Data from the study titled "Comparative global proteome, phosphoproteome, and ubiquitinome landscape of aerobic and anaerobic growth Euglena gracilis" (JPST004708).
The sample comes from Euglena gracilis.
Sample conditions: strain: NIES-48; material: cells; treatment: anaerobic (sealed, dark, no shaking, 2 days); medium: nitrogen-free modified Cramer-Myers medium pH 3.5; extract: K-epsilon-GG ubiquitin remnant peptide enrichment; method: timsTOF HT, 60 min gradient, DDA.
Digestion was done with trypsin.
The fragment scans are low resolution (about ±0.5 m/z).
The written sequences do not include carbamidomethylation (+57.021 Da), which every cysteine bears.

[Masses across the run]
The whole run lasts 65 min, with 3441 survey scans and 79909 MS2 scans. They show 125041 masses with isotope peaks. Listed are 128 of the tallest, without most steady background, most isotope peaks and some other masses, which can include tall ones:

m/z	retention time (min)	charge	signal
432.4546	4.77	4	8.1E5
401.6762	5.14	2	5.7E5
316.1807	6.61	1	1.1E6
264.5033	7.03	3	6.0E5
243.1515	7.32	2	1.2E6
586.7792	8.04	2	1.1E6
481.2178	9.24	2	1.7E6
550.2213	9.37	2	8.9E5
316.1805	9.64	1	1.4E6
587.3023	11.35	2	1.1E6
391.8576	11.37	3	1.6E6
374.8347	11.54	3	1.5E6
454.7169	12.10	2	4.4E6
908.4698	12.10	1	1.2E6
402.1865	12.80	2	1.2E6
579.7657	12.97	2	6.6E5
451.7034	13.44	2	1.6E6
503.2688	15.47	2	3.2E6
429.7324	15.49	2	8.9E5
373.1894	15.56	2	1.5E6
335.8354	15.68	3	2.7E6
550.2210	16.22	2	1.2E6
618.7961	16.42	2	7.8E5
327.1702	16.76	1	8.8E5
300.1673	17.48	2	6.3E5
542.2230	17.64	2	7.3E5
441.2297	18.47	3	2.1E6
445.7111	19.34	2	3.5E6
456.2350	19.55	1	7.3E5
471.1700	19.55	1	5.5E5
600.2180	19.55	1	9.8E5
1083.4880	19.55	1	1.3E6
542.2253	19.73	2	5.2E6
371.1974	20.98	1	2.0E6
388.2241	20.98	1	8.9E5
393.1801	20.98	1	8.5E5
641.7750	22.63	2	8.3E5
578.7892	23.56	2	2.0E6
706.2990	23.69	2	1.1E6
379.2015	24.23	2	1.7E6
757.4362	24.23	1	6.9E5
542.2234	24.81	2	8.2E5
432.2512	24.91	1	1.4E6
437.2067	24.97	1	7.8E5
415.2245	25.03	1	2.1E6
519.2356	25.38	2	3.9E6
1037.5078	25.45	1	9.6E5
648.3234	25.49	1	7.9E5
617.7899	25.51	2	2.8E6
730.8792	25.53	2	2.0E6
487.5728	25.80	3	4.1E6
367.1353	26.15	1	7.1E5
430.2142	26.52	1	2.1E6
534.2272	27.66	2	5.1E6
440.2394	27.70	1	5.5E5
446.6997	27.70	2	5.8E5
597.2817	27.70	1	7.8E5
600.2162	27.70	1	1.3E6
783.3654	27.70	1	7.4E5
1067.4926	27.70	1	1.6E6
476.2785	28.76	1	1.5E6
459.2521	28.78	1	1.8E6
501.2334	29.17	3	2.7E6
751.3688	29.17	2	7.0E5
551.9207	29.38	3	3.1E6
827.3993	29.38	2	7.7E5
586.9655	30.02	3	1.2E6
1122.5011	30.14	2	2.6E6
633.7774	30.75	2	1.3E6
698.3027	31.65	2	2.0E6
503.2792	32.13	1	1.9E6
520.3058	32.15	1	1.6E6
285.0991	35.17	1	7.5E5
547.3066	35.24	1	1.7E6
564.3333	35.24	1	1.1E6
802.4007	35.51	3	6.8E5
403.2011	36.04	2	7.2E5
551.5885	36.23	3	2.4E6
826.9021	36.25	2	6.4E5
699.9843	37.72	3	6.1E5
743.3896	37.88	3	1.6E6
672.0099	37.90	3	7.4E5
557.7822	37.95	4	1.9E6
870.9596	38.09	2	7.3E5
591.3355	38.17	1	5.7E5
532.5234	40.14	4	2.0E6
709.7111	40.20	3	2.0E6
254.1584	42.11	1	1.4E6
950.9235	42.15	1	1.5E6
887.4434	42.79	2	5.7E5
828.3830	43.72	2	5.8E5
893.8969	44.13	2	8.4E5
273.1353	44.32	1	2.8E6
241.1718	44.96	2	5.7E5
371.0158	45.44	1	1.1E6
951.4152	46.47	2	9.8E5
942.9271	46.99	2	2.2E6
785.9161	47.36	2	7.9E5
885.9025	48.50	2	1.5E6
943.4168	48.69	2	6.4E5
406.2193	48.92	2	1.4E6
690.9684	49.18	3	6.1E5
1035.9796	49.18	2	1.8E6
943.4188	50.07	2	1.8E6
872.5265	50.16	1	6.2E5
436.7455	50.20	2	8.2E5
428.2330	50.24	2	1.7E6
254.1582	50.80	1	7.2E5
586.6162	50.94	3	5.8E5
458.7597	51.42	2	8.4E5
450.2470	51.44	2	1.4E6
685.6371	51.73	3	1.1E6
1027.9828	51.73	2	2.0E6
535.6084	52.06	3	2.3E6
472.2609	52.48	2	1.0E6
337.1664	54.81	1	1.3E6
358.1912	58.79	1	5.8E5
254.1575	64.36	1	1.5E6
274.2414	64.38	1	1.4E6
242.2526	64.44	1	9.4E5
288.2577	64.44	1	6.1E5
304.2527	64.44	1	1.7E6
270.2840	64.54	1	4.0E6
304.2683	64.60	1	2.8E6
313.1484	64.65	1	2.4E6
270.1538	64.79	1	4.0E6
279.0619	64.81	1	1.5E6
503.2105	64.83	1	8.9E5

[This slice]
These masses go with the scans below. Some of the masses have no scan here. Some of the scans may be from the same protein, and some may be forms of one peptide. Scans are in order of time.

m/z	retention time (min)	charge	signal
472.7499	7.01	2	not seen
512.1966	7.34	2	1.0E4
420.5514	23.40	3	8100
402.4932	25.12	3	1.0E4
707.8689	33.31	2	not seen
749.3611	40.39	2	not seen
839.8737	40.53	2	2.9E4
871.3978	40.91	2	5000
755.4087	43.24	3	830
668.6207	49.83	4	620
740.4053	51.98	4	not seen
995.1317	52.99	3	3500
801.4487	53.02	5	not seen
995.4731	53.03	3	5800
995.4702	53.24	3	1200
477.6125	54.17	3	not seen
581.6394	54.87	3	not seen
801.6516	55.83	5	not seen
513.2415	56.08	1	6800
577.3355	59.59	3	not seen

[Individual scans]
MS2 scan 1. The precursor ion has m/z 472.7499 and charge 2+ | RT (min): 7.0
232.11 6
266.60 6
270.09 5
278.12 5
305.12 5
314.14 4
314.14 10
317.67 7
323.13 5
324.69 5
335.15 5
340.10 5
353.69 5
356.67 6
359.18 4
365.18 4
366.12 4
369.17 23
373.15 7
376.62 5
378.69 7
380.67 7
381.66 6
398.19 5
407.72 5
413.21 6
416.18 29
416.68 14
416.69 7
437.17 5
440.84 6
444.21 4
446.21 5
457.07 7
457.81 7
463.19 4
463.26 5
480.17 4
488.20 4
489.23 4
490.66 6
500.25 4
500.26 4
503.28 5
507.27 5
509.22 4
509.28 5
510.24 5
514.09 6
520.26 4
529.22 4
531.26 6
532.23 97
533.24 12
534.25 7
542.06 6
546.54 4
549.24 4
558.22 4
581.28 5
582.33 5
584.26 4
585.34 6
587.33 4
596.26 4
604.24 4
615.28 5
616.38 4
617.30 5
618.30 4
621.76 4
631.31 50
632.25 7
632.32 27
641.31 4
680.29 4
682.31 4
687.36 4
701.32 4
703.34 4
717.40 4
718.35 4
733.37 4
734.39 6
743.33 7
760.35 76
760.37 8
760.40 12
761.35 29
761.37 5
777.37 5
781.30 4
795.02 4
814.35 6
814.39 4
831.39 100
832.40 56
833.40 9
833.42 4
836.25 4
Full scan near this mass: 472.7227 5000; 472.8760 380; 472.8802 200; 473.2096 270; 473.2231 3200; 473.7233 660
Putative IDs:
- IAEVYHGR	99%
Peak annotations: 232.11 y2, 314.14 b3, 369.17 y3, 413.21 b4, 416.18 y7^2, 532.23 y4, 533.24 y4 iso1, 631.31 y5, 632.25 y5 iso1, 760.35 y6, 831.39 y7, 832.40 y7 iso1

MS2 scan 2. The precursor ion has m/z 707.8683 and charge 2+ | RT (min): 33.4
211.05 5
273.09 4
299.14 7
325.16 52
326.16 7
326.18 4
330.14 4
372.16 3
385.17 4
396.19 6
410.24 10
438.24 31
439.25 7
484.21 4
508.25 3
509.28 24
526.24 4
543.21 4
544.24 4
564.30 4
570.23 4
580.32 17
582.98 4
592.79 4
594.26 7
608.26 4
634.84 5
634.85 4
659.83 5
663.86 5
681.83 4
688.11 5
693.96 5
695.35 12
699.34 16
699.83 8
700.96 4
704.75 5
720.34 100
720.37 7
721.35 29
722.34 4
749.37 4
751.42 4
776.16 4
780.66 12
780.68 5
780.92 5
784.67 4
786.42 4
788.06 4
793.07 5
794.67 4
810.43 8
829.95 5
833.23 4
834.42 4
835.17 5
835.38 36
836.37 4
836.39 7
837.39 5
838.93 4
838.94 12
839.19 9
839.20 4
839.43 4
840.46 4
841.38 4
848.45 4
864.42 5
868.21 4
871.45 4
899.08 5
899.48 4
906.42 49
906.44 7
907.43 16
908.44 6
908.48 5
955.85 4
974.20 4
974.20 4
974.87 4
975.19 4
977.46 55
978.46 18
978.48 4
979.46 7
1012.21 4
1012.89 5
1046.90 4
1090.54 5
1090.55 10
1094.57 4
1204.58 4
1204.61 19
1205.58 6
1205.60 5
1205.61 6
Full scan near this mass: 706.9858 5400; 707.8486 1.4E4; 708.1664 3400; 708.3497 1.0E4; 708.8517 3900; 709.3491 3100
Putative IDs:
- PLNLAADPDVYAR	99%
Peak annotations: 211.05 b2, 325.16 b3, 410.24 a4, 438.24 b4, 439.25 b4 iso1, 508.25 y4, 509.28 b5, 580.32 b6, 695.35 b7, 720.34 y6, 835.38 y7, 836.37 y7 iso1, 906.42 y8, 977.46 y9, 978.46 y9 iso1, 1090.55 y10, 1204.61 y11, 1205.58 y11 iso1

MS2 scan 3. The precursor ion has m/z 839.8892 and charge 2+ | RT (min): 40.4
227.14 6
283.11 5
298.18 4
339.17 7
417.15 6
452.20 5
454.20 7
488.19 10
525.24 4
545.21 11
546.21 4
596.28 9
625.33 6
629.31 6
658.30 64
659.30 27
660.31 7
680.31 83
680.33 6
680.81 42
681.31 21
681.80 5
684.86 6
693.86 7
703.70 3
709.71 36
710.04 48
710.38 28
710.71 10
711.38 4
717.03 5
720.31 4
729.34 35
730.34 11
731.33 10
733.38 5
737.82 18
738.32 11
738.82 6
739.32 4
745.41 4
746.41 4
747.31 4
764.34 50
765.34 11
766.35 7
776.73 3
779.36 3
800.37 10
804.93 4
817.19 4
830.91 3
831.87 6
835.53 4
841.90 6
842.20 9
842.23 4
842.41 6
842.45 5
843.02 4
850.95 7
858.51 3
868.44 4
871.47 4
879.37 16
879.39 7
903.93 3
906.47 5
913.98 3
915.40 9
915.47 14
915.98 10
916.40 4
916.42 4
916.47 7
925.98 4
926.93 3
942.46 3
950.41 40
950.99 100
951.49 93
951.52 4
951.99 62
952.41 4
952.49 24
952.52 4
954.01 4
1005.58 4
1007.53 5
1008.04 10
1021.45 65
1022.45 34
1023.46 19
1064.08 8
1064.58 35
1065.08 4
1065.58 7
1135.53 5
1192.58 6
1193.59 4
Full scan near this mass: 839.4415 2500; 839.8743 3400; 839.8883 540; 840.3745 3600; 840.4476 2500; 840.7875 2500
Putative IDs:
- GFDPAGLAADPDTFER	99%
Peak annotations: 417.15 b4, 488.19 b5, 545.21 b6, 546.21 b6 iso1, 596.28 y11^2, 658.30 b7, 659.30 b7 iso1, 680.31 y13^2, 729.34 b8, 730.34 b8 iso1, 737.82 y14^2, 747.31 y6-NH3, 764.34 y6, 765.34 y6 iso1, 800.37 b9, 879.37 y7, 915.47 b10, 950.41 y8, 1021.45 y9, 1022.45 y9 iso1

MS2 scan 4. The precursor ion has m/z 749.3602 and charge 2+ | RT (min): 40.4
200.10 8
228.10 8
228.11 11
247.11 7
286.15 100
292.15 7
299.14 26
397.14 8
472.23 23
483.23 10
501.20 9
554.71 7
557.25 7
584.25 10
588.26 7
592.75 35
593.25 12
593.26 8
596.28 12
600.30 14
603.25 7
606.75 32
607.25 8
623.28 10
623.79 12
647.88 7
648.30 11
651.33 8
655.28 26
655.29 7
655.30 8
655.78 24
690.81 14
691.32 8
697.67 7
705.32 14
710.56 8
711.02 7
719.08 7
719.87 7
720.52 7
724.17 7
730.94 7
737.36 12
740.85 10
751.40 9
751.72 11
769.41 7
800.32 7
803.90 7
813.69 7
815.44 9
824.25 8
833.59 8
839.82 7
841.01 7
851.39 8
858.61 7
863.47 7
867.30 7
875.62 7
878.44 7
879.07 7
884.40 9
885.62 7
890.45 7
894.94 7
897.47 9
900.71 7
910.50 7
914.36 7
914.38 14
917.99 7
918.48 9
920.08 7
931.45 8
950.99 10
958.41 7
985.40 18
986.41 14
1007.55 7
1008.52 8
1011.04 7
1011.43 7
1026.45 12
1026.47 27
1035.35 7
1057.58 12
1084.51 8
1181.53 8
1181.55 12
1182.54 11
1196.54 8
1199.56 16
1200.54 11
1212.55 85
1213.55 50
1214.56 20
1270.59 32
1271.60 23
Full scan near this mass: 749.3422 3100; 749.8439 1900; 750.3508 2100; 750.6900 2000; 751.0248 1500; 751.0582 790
Putative IDs:
- NIADSIM(ox)HQWPVA	99%
Peak annotations: 200.10 a2, 228.11 b2, 286.15 y3, 299.14 b3, 397.14 b4-NH3, 472.23 y4, 483.23 b5-H2O, 501.20 b5, 596.28 b6-H2O, 600.30 y5, 606.75 b10^2, 655.28 b11^2, 737.36 y6, 867.30 y7-NH3, 884.40 y7, 1008.52 b9-H2O, 1026.47 b9, 1084.51 y9, 1181.55 y10-H2O, 1199.56 y10, 1200.54 y10 iso1, 1212.55 b10, 1213.55 b10 iso1, 1270.59 y11, 1271.60 y11 iso1

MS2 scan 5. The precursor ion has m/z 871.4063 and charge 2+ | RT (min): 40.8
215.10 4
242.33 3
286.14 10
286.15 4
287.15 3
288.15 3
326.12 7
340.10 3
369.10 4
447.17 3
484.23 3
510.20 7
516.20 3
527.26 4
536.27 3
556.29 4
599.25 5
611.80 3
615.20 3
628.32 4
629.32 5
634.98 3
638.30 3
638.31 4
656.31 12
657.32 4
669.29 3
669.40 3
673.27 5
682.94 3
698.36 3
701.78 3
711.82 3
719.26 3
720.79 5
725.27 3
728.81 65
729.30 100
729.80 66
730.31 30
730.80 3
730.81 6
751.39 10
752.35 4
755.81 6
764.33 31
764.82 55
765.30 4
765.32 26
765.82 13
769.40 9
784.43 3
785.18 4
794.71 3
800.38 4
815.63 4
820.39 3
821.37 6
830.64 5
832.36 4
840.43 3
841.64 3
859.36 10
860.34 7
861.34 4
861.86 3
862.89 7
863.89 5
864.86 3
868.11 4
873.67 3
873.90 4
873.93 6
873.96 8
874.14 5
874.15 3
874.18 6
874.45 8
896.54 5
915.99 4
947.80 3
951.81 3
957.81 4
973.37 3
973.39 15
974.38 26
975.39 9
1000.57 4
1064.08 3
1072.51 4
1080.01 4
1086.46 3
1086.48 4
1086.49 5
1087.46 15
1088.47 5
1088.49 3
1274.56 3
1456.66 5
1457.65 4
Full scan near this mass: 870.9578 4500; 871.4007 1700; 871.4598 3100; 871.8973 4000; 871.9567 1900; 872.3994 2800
Putative IDs:
- TLAPSWLNGEYYGDR	98%
Peak annotations: 215.10 b2, 286.14 b3, 510.20 y4, 628.32 a6, 638.31 b6-H2O, 656.31 b6, 657.32 b6 iso1, 673.27 y5, 729.30 y12^2, 751.39 b7-H2O, 752.35 b7-H2O iso1, 764.82 y13^2, 769.40 b7, 859.36 y7, 860.34 y7 iso1, 973.39 y8, 1086.49 y9, 1456.66 y12, 1457.65 y12 iso1

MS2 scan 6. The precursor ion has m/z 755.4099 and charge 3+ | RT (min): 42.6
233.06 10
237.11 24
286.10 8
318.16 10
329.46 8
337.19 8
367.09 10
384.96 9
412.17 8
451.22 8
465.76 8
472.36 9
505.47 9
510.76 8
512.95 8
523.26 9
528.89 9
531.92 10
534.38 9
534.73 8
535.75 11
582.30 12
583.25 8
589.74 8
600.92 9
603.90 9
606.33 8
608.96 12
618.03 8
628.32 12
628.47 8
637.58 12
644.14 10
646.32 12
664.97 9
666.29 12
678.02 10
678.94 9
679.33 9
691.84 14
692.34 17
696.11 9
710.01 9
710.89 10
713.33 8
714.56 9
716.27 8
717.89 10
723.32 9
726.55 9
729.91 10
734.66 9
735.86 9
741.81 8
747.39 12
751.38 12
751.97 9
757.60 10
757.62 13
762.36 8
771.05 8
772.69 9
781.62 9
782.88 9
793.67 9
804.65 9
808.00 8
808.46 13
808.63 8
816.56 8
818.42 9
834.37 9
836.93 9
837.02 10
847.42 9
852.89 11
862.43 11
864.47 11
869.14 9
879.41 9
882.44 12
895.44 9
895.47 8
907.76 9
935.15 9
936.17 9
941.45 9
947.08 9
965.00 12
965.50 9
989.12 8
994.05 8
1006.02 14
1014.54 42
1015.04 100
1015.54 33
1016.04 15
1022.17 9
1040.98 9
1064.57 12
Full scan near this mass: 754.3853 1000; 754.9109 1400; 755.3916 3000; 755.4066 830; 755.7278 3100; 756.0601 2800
Putative IDs:
- HVVGGSPLANLAEHLQQPLQR	99%
Peak annotations: 237.11 b2, 523.26 b11^2, 747.39 b8, 818.42 b9, 864.47 y15^2 or y7-H2O, 882.44 y7, 965.00 y18^2, 1015.04 y19^2

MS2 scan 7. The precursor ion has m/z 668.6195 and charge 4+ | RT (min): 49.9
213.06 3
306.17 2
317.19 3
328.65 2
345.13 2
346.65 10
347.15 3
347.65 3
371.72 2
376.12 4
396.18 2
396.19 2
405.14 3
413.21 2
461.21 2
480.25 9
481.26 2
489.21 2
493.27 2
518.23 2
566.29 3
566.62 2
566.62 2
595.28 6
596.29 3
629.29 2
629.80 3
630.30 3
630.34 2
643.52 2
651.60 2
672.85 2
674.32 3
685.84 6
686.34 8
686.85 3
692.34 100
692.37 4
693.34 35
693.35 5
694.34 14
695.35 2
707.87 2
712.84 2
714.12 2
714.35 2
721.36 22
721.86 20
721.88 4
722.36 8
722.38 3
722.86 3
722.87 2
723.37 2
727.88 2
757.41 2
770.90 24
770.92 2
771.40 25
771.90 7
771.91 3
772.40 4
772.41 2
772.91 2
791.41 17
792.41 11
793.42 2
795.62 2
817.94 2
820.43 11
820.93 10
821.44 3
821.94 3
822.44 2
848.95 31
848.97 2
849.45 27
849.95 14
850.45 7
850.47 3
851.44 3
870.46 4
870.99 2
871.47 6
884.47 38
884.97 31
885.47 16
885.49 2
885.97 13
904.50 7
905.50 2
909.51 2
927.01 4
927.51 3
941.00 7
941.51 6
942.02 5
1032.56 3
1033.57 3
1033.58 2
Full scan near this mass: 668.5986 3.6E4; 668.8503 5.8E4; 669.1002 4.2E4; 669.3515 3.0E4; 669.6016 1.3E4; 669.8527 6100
Putative IDs:
- IAEVYHGRLAM(ox)LAVVGALVPDYLGK	99%
Peak annotations: 317.19 y3, 346.65 y6^2, 480.25 y4, 481.26 y4 iso1, 595.28 y5, 674.32 y6-H2O, 692.34 y6, 721.36 b13^2, 771.40 b14^2, 791.41 y7, 792.41 y7 iso1, 820.43 b15^2, 848.95 b16^2, 884.47 b17^2, 904.50 y8, 905.50 y8 iso1, 1032.56 y10

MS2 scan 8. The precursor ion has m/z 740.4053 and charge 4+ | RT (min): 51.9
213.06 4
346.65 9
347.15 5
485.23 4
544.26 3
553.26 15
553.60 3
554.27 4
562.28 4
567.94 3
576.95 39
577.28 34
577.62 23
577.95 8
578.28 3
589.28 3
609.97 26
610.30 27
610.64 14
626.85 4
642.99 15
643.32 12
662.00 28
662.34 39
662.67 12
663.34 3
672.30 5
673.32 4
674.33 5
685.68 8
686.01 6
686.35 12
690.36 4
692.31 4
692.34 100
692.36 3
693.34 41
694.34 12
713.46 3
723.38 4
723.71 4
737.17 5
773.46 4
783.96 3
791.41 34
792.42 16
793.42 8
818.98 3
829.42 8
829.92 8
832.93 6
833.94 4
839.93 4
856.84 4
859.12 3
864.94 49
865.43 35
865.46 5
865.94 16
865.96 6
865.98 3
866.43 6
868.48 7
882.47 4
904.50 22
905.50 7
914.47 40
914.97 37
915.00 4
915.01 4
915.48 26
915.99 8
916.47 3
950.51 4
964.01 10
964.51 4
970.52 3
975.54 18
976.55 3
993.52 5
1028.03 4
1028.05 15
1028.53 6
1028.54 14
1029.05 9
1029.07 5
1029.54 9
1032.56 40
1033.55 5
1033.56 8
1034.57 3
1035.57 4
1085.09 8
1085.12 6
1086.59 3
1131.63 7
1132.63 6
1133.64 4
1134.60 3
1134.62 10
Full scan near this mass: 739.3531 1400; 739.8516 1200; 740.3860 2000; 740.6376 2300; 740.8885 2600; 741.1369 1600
Relative to scan 7, this peptide measures about 287.14 Da heavier. The peaks in common include that scan's y6, y6^2, y7, y8 and y10. Moved by the same mass, divided by the ion's charge: scan 7's b13^2 to 864.94 (b15^2 here), b15^2 to 964.01 (b17^2 here), b17^2 to 1028.05 (b19^2 here).
Putative IDs:
- M(ox)RIAEVYHGRLAMLAVVGALVPDYLGK	65%
- MRIAEVYHGRLAM(ox)LAVVGALVPDYLGK	25%
Peak annotations for the leading candidate: 346.65 y6^2, 576.95 b15^3, 610.30 b16^3, 643.32 b17^3 or y13-NH3^2, 662.34 b18^3, 674.33 y6-H2O, 692.34 y6, 791.41 y7, 792.42 y7 iso1, 829.92 b14^2, 864.94 b15^2, 904.50 y8, 914.47 b16^2, 964.01 b17^2, 975.54 y9, 976.55 y9 iso1, 1028.05 b19^2, 1032.56 y10, 1033.55 y10 iso1, 1085.09 b20^2, 1131.63 y11, 1132.63 y11 iso1, 1134.62 b21^2

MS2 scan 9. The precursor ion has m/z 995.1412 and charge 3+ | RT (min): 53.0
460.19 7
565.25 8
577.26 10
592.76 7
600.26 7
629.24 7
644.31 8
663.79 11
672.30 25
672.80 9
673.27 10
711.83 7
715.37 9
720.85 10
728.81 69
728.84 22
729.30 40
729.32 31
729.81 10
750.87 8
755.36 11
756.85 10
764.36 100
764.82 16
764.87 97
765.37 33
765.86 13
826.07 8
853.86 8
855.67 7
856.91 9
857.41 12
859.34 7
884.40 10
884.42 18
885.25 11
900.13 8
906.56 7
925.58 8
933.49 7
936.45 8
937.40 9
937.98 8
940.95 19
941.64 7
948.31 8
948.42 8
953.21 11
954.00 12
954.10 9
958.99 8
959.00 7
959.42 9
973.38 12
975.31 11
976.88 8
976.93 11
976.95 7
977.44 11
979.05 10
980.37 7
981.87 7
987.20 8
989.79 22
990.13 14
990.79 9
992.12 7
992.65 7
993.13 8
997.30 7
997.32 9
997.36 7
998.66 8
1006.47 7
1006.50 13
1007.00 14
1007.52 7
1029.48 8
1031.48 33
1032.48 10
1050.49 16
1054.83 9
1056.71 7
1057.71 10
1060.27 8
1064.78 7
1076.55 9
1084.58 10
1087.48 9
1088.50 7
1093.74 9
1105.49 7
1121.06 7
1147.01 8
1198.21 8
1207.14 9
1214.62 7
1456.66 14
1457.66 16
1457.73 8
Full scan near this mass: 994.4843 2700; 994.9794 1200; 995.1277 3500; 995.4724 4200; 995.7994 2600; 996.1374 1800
Relative to scan 5, this peptide measures about 1241.60 Da heavier. Recurring here: scan 5's y5, y7 and y8.
Putative IDs:
- SDERPLWFPNTLAPSWLNGEYYGDR	90%
Peak annotations: 460.19 a4, 672.30 b11^2, 673.27 y5, 728.81 y12^2 or b12^2, 755.36 b13-H2O^2 or y13-H2O^2, 764.36 y13^2 or b13^2, 856.91 b15^2, 859.34 y7, 884.42 b7, 885.25 b7 iso1, 973.38 y8, 976.93 y17^2, 1006.50 b17^2, 1031.48 b8, 1032.48 b8 iso1, 1050.49 y18^2, 1147.01 b20-H2O^2, 1214.62 a10, 1456.66 y12 or b12

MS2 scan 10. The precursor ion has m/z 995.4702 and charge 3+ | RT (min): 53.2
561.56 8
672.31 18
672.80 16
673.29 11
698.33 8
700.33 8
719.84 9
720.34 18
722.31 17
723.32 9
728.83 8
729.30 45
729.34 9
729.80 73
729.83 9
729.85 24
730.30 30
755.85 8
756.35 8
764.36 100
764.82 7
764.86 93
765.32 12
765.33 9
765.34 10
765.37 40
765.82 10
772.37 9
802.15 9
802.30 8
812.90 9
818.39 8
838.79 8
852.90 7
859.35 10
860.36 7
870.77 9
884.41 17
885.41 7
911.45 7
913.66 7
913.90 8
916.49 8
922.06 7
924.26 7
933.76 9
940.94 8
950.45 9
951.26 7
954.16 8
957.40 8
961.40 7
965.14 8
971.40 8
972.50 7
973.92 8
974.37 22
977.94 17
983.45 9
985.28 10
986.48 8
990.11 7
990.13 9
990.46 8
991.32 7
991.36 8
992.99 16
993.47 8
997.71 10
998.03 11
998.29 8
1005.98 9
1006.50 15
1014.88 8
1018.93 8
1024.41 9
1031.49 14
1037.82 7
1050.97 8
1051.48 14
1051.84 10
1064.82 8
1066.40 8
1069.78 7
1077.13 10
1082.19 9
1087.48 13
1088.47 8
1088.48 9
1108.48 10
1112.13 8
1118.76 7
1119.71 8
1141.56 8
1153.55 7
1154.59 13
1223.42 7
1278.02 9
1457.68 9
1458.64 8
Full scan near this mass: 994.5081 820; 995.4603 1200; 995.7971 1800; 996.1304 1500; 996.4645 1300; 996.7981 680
Relative to scan 9, the neutral mass is about 0.99 Da heavier. Shared peaks include that scan's b7, b8, b11^2, b17^2, y5 and y7.
Putative IDs:
- SDERPLWFPNTLAPSWLN(deam)GEYYGDR	95%
Peak annotations: 672.31 b11^2, 673.29 y5, 698.33 b6, 728.83 b12^2, 729.80 y12^2, 764.36 b13^2, 765.34 y13^2, 802.30 y6, 859.35 y7, 884.41 b7, 885.41 b7 iso1, 957.40 y8-NH3, 974.37 y8, 977.94 y17^2, 1006.50 b17^2, 1031.49 b8, 1051.48 y18^2, 1087.48 y9, 1088.47 y9 iso1, 1457.68 y12, 1458.64 y12 iso1

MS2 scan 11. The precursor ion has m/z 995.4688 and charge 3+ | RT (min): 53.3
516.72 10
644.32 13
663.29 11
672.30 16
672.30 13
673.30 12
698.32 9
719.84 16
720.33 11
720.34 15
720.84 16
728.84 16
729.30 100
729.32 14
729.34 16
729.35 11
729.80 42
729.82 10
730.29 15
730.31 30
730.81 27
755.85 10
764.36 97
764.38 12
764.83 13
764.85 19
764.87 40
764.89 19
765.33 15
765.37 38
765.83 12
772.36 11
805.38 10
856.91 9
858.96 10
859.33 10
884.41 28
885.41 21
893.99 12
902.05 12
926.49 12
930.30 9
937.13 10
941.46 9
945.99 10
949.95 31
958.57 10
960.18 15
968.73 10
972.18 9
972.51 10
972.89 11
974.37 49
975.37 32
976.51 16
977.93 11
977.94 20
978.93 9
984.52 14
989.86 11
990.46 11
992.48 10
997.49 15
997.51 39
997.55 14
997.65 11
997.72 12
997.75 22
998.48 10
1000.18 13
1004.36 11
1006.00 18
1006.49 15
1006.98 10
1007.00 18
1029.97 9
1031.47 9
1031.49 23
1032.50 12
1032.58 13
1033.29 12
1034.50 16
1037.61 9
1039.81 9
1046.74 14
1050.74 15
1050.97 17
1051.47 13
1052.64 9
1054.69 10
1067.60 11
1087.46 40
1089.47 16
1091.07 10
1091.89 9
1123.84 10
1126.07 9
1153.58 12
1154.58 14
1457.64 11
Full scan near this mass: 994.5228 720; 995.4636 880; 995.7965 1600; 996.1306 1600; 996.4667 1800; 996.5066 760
The same precursor as scan 10 and at about the same time. Shared peaks include that scan's b12^2, b13^2, b17^2, y7, y8, y9, y12 and y12^2.
Putative IDs:
- SDERPLWFPNTLAPSWLN(deam)GEYYGDR	98%
Peak annotations: 698.32 b6, 728.84 b12^2, 729.80 y12^2, 764.36 b13^2, 859.33 y7, 884.41 b7, 949.95 b16^2, 974.37 y8, 975.37 y8 iso1, 1006.00 b17^2, 1031.49 b8, 1032.50 b8 iso1, 1050.97 y18^2, 1087.46 y9, 1457.64 y12

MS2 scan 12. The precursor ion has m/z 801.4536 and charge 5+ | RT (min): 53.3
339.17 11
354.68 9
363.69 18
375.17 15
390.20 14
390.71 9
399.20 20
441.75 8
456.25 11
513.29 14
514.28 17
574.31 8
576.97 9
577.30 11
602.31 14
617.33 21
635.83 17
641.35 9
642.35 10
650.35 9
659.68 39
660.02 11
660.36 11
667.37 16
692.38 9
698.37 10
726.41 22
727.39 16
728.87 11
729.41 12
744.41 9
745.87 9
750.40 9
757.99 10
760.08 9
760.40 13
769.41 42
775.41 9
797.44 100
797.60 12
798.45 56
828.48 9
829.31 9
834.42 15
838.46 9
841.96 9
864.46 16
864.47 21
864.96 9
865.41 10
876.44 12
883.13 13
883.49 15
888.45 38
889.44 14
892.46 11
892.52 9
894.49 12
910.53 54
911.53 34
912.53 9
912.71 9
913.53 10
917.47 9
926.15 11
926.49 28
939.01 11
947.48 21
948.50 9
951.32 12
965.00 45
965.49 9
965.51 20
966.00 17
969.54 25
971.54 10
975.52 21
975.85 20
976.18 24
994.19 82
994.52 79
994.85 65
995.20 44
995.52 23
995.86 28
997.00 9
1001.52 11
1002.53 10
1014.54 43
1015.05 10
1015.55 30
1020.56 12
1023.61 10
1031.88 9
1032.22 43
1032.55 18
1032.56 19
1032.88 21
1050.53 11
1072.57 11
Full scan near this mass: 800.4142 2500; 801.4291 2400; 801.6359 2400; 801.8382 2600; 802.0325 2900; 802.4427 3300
Putative IDs:
- NGRLALTALLGFEVQRHVVGGSPLANLAEHLQQPLQR	99%
Peak annotations: 513.29 y4, 641.35 y5, 659.68 b18^3, 726.41 b7, 769.41 y6, 797.44 b8, 910.53 b9, 911.53 b9 iso1, 965.00 y18^2, 994.19 y27^3, 1014.54 y19^2, 1023.61 b10, 1032.22 y28^3

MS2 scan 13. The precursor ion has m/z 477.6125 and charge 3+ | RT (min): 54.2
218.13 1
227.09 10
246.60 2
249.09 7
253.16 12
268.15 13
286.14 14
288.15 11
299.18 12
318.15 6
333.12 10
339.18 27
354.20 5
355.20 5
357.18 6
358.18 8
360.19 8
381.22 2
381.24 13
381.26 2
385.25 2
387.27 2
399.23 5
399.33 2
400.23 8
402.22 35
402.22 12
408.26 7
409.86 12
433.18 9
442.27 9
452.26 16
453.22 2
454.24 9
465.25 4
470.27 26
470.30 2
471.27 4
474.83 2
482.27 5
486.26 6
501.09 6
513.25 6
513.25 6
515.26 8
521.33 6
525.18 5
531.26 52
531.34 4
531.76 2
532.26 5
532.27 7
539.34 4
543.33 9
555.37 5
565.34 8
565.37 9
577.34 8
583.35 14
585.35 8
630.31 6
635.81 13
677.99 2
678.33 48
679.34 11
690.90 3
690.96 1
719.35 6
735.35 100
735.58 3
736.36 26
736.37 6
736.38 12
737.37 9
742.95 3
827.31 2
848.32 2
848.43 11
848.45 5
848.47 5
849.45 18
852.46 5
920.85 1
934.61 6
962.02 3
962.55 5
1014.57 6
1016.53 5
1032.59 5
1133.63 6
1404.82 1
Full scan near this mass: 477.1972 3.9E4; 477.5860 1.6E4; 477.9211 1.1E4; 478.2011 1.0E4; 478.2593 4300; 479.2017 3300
Putative IDs:
- LALTALLGFEVQR	99%
Peak annotations: 286.14 y2-NH3, 381.24 b4-H2O, 399.23 b4, 402.22 y3, 452.26 b5-H2O, 453.22 b5-H2O iso1, 470.27 b5, 513.25 y4-H2O, 515.26 b10^2, 531.26 y4, 583.35 b6, 678.33 y5, 679.34 y5 iso1, 735.35 y6, 848.43 y7, 1014.57 y9-H2O, 1032.59 y9, 1133.63 y10

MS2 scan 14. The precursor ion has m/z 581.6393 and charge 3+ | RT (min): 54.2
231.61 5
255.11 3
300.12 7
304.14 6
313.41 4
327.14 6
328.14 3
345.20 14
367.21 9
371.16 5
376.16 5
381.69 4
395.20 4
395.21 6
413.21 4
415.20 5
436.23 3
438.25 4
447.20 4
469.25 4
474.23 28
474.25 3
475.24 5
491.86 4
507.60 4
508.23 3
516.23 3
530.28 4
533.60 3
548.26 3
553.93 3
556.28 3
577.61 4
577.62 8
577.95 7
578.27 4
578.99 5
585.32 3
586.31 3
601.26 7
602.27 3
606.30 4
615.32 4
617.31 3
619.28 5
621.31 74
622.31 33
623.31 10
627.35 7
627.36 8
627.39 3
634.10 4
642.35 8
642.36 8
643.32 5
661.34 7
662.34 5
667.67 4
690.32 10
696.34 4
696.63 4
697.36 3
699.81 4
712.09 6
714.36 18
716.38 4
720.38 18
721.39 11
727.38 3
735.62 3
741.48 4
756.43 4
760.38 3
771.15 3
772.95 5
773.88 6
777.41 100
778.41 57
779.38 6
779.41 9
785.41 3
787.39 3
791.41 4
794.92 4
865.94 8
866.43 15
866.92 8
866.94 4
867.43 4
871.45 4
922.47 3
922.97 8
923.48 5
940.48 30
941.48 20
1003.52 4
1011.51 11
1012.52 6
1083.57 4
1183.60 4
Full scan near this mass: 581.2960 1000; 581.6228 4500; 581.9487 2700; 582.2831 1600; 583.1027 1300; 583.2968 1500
Putative IDs:
- EVAIFTAAYGVFEVAR	99%
Peak annotations: 300.12 b3, 345.20 y3, 395.21 b4-H2O, 413.21 b4, 474.23 y4, 621.31 y5, 622.31 y5 iso1, 661.34 b6, 714.36 b7-H2O, 720.38 y6, 760.38 y7-NH3, 777.41 y7, 778.41 y7 iso1, 940.48 y8, 941.48 y8 iso1, 1011.51 y9, 1012.52 y9 iso1, 1183.60 y11

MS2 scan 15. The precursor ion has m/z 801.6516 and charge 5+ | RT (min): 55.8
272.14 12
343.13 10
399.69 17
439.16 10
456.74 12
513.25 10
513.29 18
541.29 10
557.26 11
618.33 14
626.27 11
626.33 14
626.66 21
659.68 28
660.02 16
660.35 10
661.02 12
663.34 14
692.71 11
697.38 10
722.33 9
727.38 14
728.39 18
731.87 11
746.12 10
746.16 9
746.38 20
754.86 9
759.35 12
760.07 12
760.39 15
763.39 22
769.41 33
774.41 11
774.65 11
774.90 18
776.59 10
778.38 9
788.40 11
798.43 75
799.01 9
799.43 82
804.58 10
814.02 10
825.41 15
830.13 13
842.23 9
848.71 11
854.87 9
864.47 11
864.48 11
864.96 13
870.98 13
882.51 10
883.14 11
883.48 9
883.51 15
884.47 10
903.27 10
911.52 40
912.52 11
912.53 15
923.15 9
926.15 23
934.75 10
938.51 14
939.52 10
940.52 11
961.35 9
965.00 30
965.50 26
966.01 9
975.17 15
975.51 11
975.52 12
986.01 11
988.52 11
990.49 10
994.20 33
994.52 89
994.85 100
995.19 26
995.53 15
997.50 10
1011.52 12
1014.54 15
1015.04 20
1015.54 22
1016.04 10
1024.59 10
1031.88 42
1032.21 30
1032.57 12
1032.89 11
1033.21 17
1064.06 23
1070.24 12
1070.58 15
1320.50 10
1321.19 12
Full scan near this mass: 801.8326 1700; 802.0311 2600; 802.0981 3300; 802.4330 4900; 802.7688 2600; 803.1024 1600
Relative to scan 12, this peptide measures about 0.99 Da heavier. Shared peaks include scan 12's y6, y18^2, y19^2, y27^3 and y28^3.
Putative IDs:
- N(deam)GRLALTALLGFEVQRHVVGGSPLANLAEHLQQPLQR	95%
Peak annotations: 399.69 b8^2, 513.25 b5 or y4, 541.29 b11^2, 626.33 b6, 727.38 b7, 769.41 y6, 798.43 b8, 864.47 y7-H2O or y15^2, 870.98 b16^2, 882.51 y7, 911.52 b9, 912.52 b9 iso1, 965.00 y18^2, 994.52 y27^3, 1014.54 y19^2, 1024.59 b10, 1031.88 y28^3, 1064.06 y20^2

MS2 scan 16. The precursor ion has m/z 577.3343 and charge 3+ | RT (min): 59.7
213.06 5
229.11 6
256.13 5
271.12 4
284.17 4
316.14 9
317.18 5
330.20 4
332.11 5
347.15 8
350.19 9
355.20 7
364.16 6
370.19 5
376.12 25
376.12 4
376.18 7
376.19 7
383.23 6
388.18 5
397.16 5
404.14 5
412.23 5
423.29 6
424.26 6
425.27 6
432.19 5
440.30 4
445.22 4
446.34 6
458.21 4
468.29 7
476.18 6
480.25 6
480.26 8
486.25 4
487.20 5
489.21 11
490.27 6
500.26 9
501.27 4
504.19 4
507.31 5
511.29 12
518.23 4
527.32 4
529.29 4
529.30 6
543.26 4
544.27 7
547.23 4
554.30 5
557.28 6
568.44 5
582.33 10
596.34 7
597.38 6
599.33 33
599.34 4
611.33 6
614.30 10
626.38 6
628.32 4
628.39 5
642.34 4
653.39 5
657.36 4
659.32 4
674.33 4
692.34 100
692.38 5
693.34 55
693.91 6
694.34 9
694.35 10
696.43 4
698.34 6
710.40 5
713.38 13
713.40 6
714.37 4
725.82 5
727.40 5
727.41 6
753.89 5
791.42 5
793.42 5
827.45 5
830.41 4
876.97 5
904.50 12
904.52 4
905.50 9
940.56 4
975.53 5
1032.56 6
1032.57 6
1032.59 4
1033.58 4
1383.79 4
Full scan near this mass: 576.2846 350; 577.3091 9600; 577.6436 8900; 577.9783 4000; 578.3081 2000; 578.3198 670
Compared with scan 7, this peptide measures about 941.47 Da lighter. Shared peaks include that scan's y4, y6, y7, y8 and y10. Moved by the same mass, divided by the ion's charge: scan 7's b15^2 to 350.19 (b7^2 here).
Putative IDs:
- LAMLAVVGALVPDYLGK	90%
Peak annotations: 316.14 b3, 347.15 y6^2, 350.19 b7^2, 480.26 y4, 500.26 b5, 501.27 b5 iso1, 511.29 b11-H2O^2 or b11-NH3^2, 582.33 b6-NH3, 599.33 b6, 674.33 y6-H2O, 692.34 y6, 791.42 y7, 904.50 y8, 975.53 y9, 1032.57 y10

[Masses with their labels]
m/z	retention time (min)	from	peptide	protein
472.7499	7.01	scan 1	IAEVYHGR	Chloroplast light-harvesting complex I protein Lhca2 (A4QPI4)
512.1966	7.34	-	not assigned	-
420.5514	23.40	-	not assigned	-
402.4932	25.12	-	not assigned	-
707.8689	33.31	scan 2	PLNLAADPDVYAR	Chloroplast light-harvesting complex I protein Lhca2 (A4QPI4)
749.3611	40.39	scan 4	NIADSIM(ox)HQWPVA	Chloroplast light-harvesting complex I protein Lhca2 (A4QPI4)
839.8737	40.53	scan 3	GFDPAGLAADPDTFER	Chloroplast light-harvesting complex I protein Lhca2 (A4QPI4)
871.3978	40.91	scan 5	TLAPSWLNGEYYGDR	Chloroplast light-harvesting complex I protein Lhca2 (A4QPI4)
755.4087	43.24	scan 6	HVVGGSPLANLAEHLQQPLQR	Chloroplast light-harvesting complex I protein Lhca2 (A4QPI4)
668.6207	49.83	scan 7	IAEVYHGRLAM(ox)LAVVGALVPDYLGK	Chloroplast light-harvesting complex I protein Lhca2 (A4QPI4)
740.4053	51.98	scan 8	M(ox)RIAEVYHGRLAMLAVVGALVPDYLGK (site uncertain)	Chloroplast light-harvesting complex I protein Lhca2 (A4QPI4)
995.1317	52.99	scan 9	SDERPLWFPNTLAPSWLNGEYYGDR	Chloroplast light-harvesting complex I protein Lhca2 (A4QPI4)
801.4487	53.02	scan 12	NGRLALTALLGFEVQRHVVGGSPLANLAEHLQQPLQR	Chloroplast light-harvesting complex I protein Lhca2 (A4QPI4)
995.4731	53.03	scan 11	SDERPLWFPNTLAPSWLN(deam)GEYYGDR	Chloroplast light-harvesting complex I protein Lhca2 (A4QPI4)
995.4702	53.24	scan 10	SDERPLWFPNTLAPSWLN(deam)GEYYGDR	Chloroplast light-harvesting complex I protein Lhca2 (A4QPI4)
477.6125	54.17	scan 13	LALTALLGFEVQR	Chloroplast light-harvesting complex I protein Lhca2 (A4QPI4)
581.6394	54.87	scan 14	EVAIFTAAYGVFEVAR	Chloroplast light-harvesting complex I protein Lhca2 (A4QPI4)
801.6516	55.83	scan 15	N(deam)GRLALTALLGFEVQRHVVGGSPLANLAEHLQQPLQR	Chloroplast light-harvesting complex I protein Lhca2 (A4QPI4)
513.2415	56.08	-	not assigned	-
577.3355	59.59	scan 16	LAMLAVVGALVPDYLGK	Chloroplast light-harvesting complex I protein Lhca2 (A4QPI4)

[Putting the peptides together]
- Scans 1, 2, 3, 4, 5, 6, 7, 8, 9, 10, 11, 12, 13, 14, 15 and 16: 13 peptides of Chloroplast light-harvesting complex I protein Lhca2 (A4QPI4, Euglena gracilis). These scans cover residues 346-413, 429-444, 476-525 and 559-571 of its 1036 residues.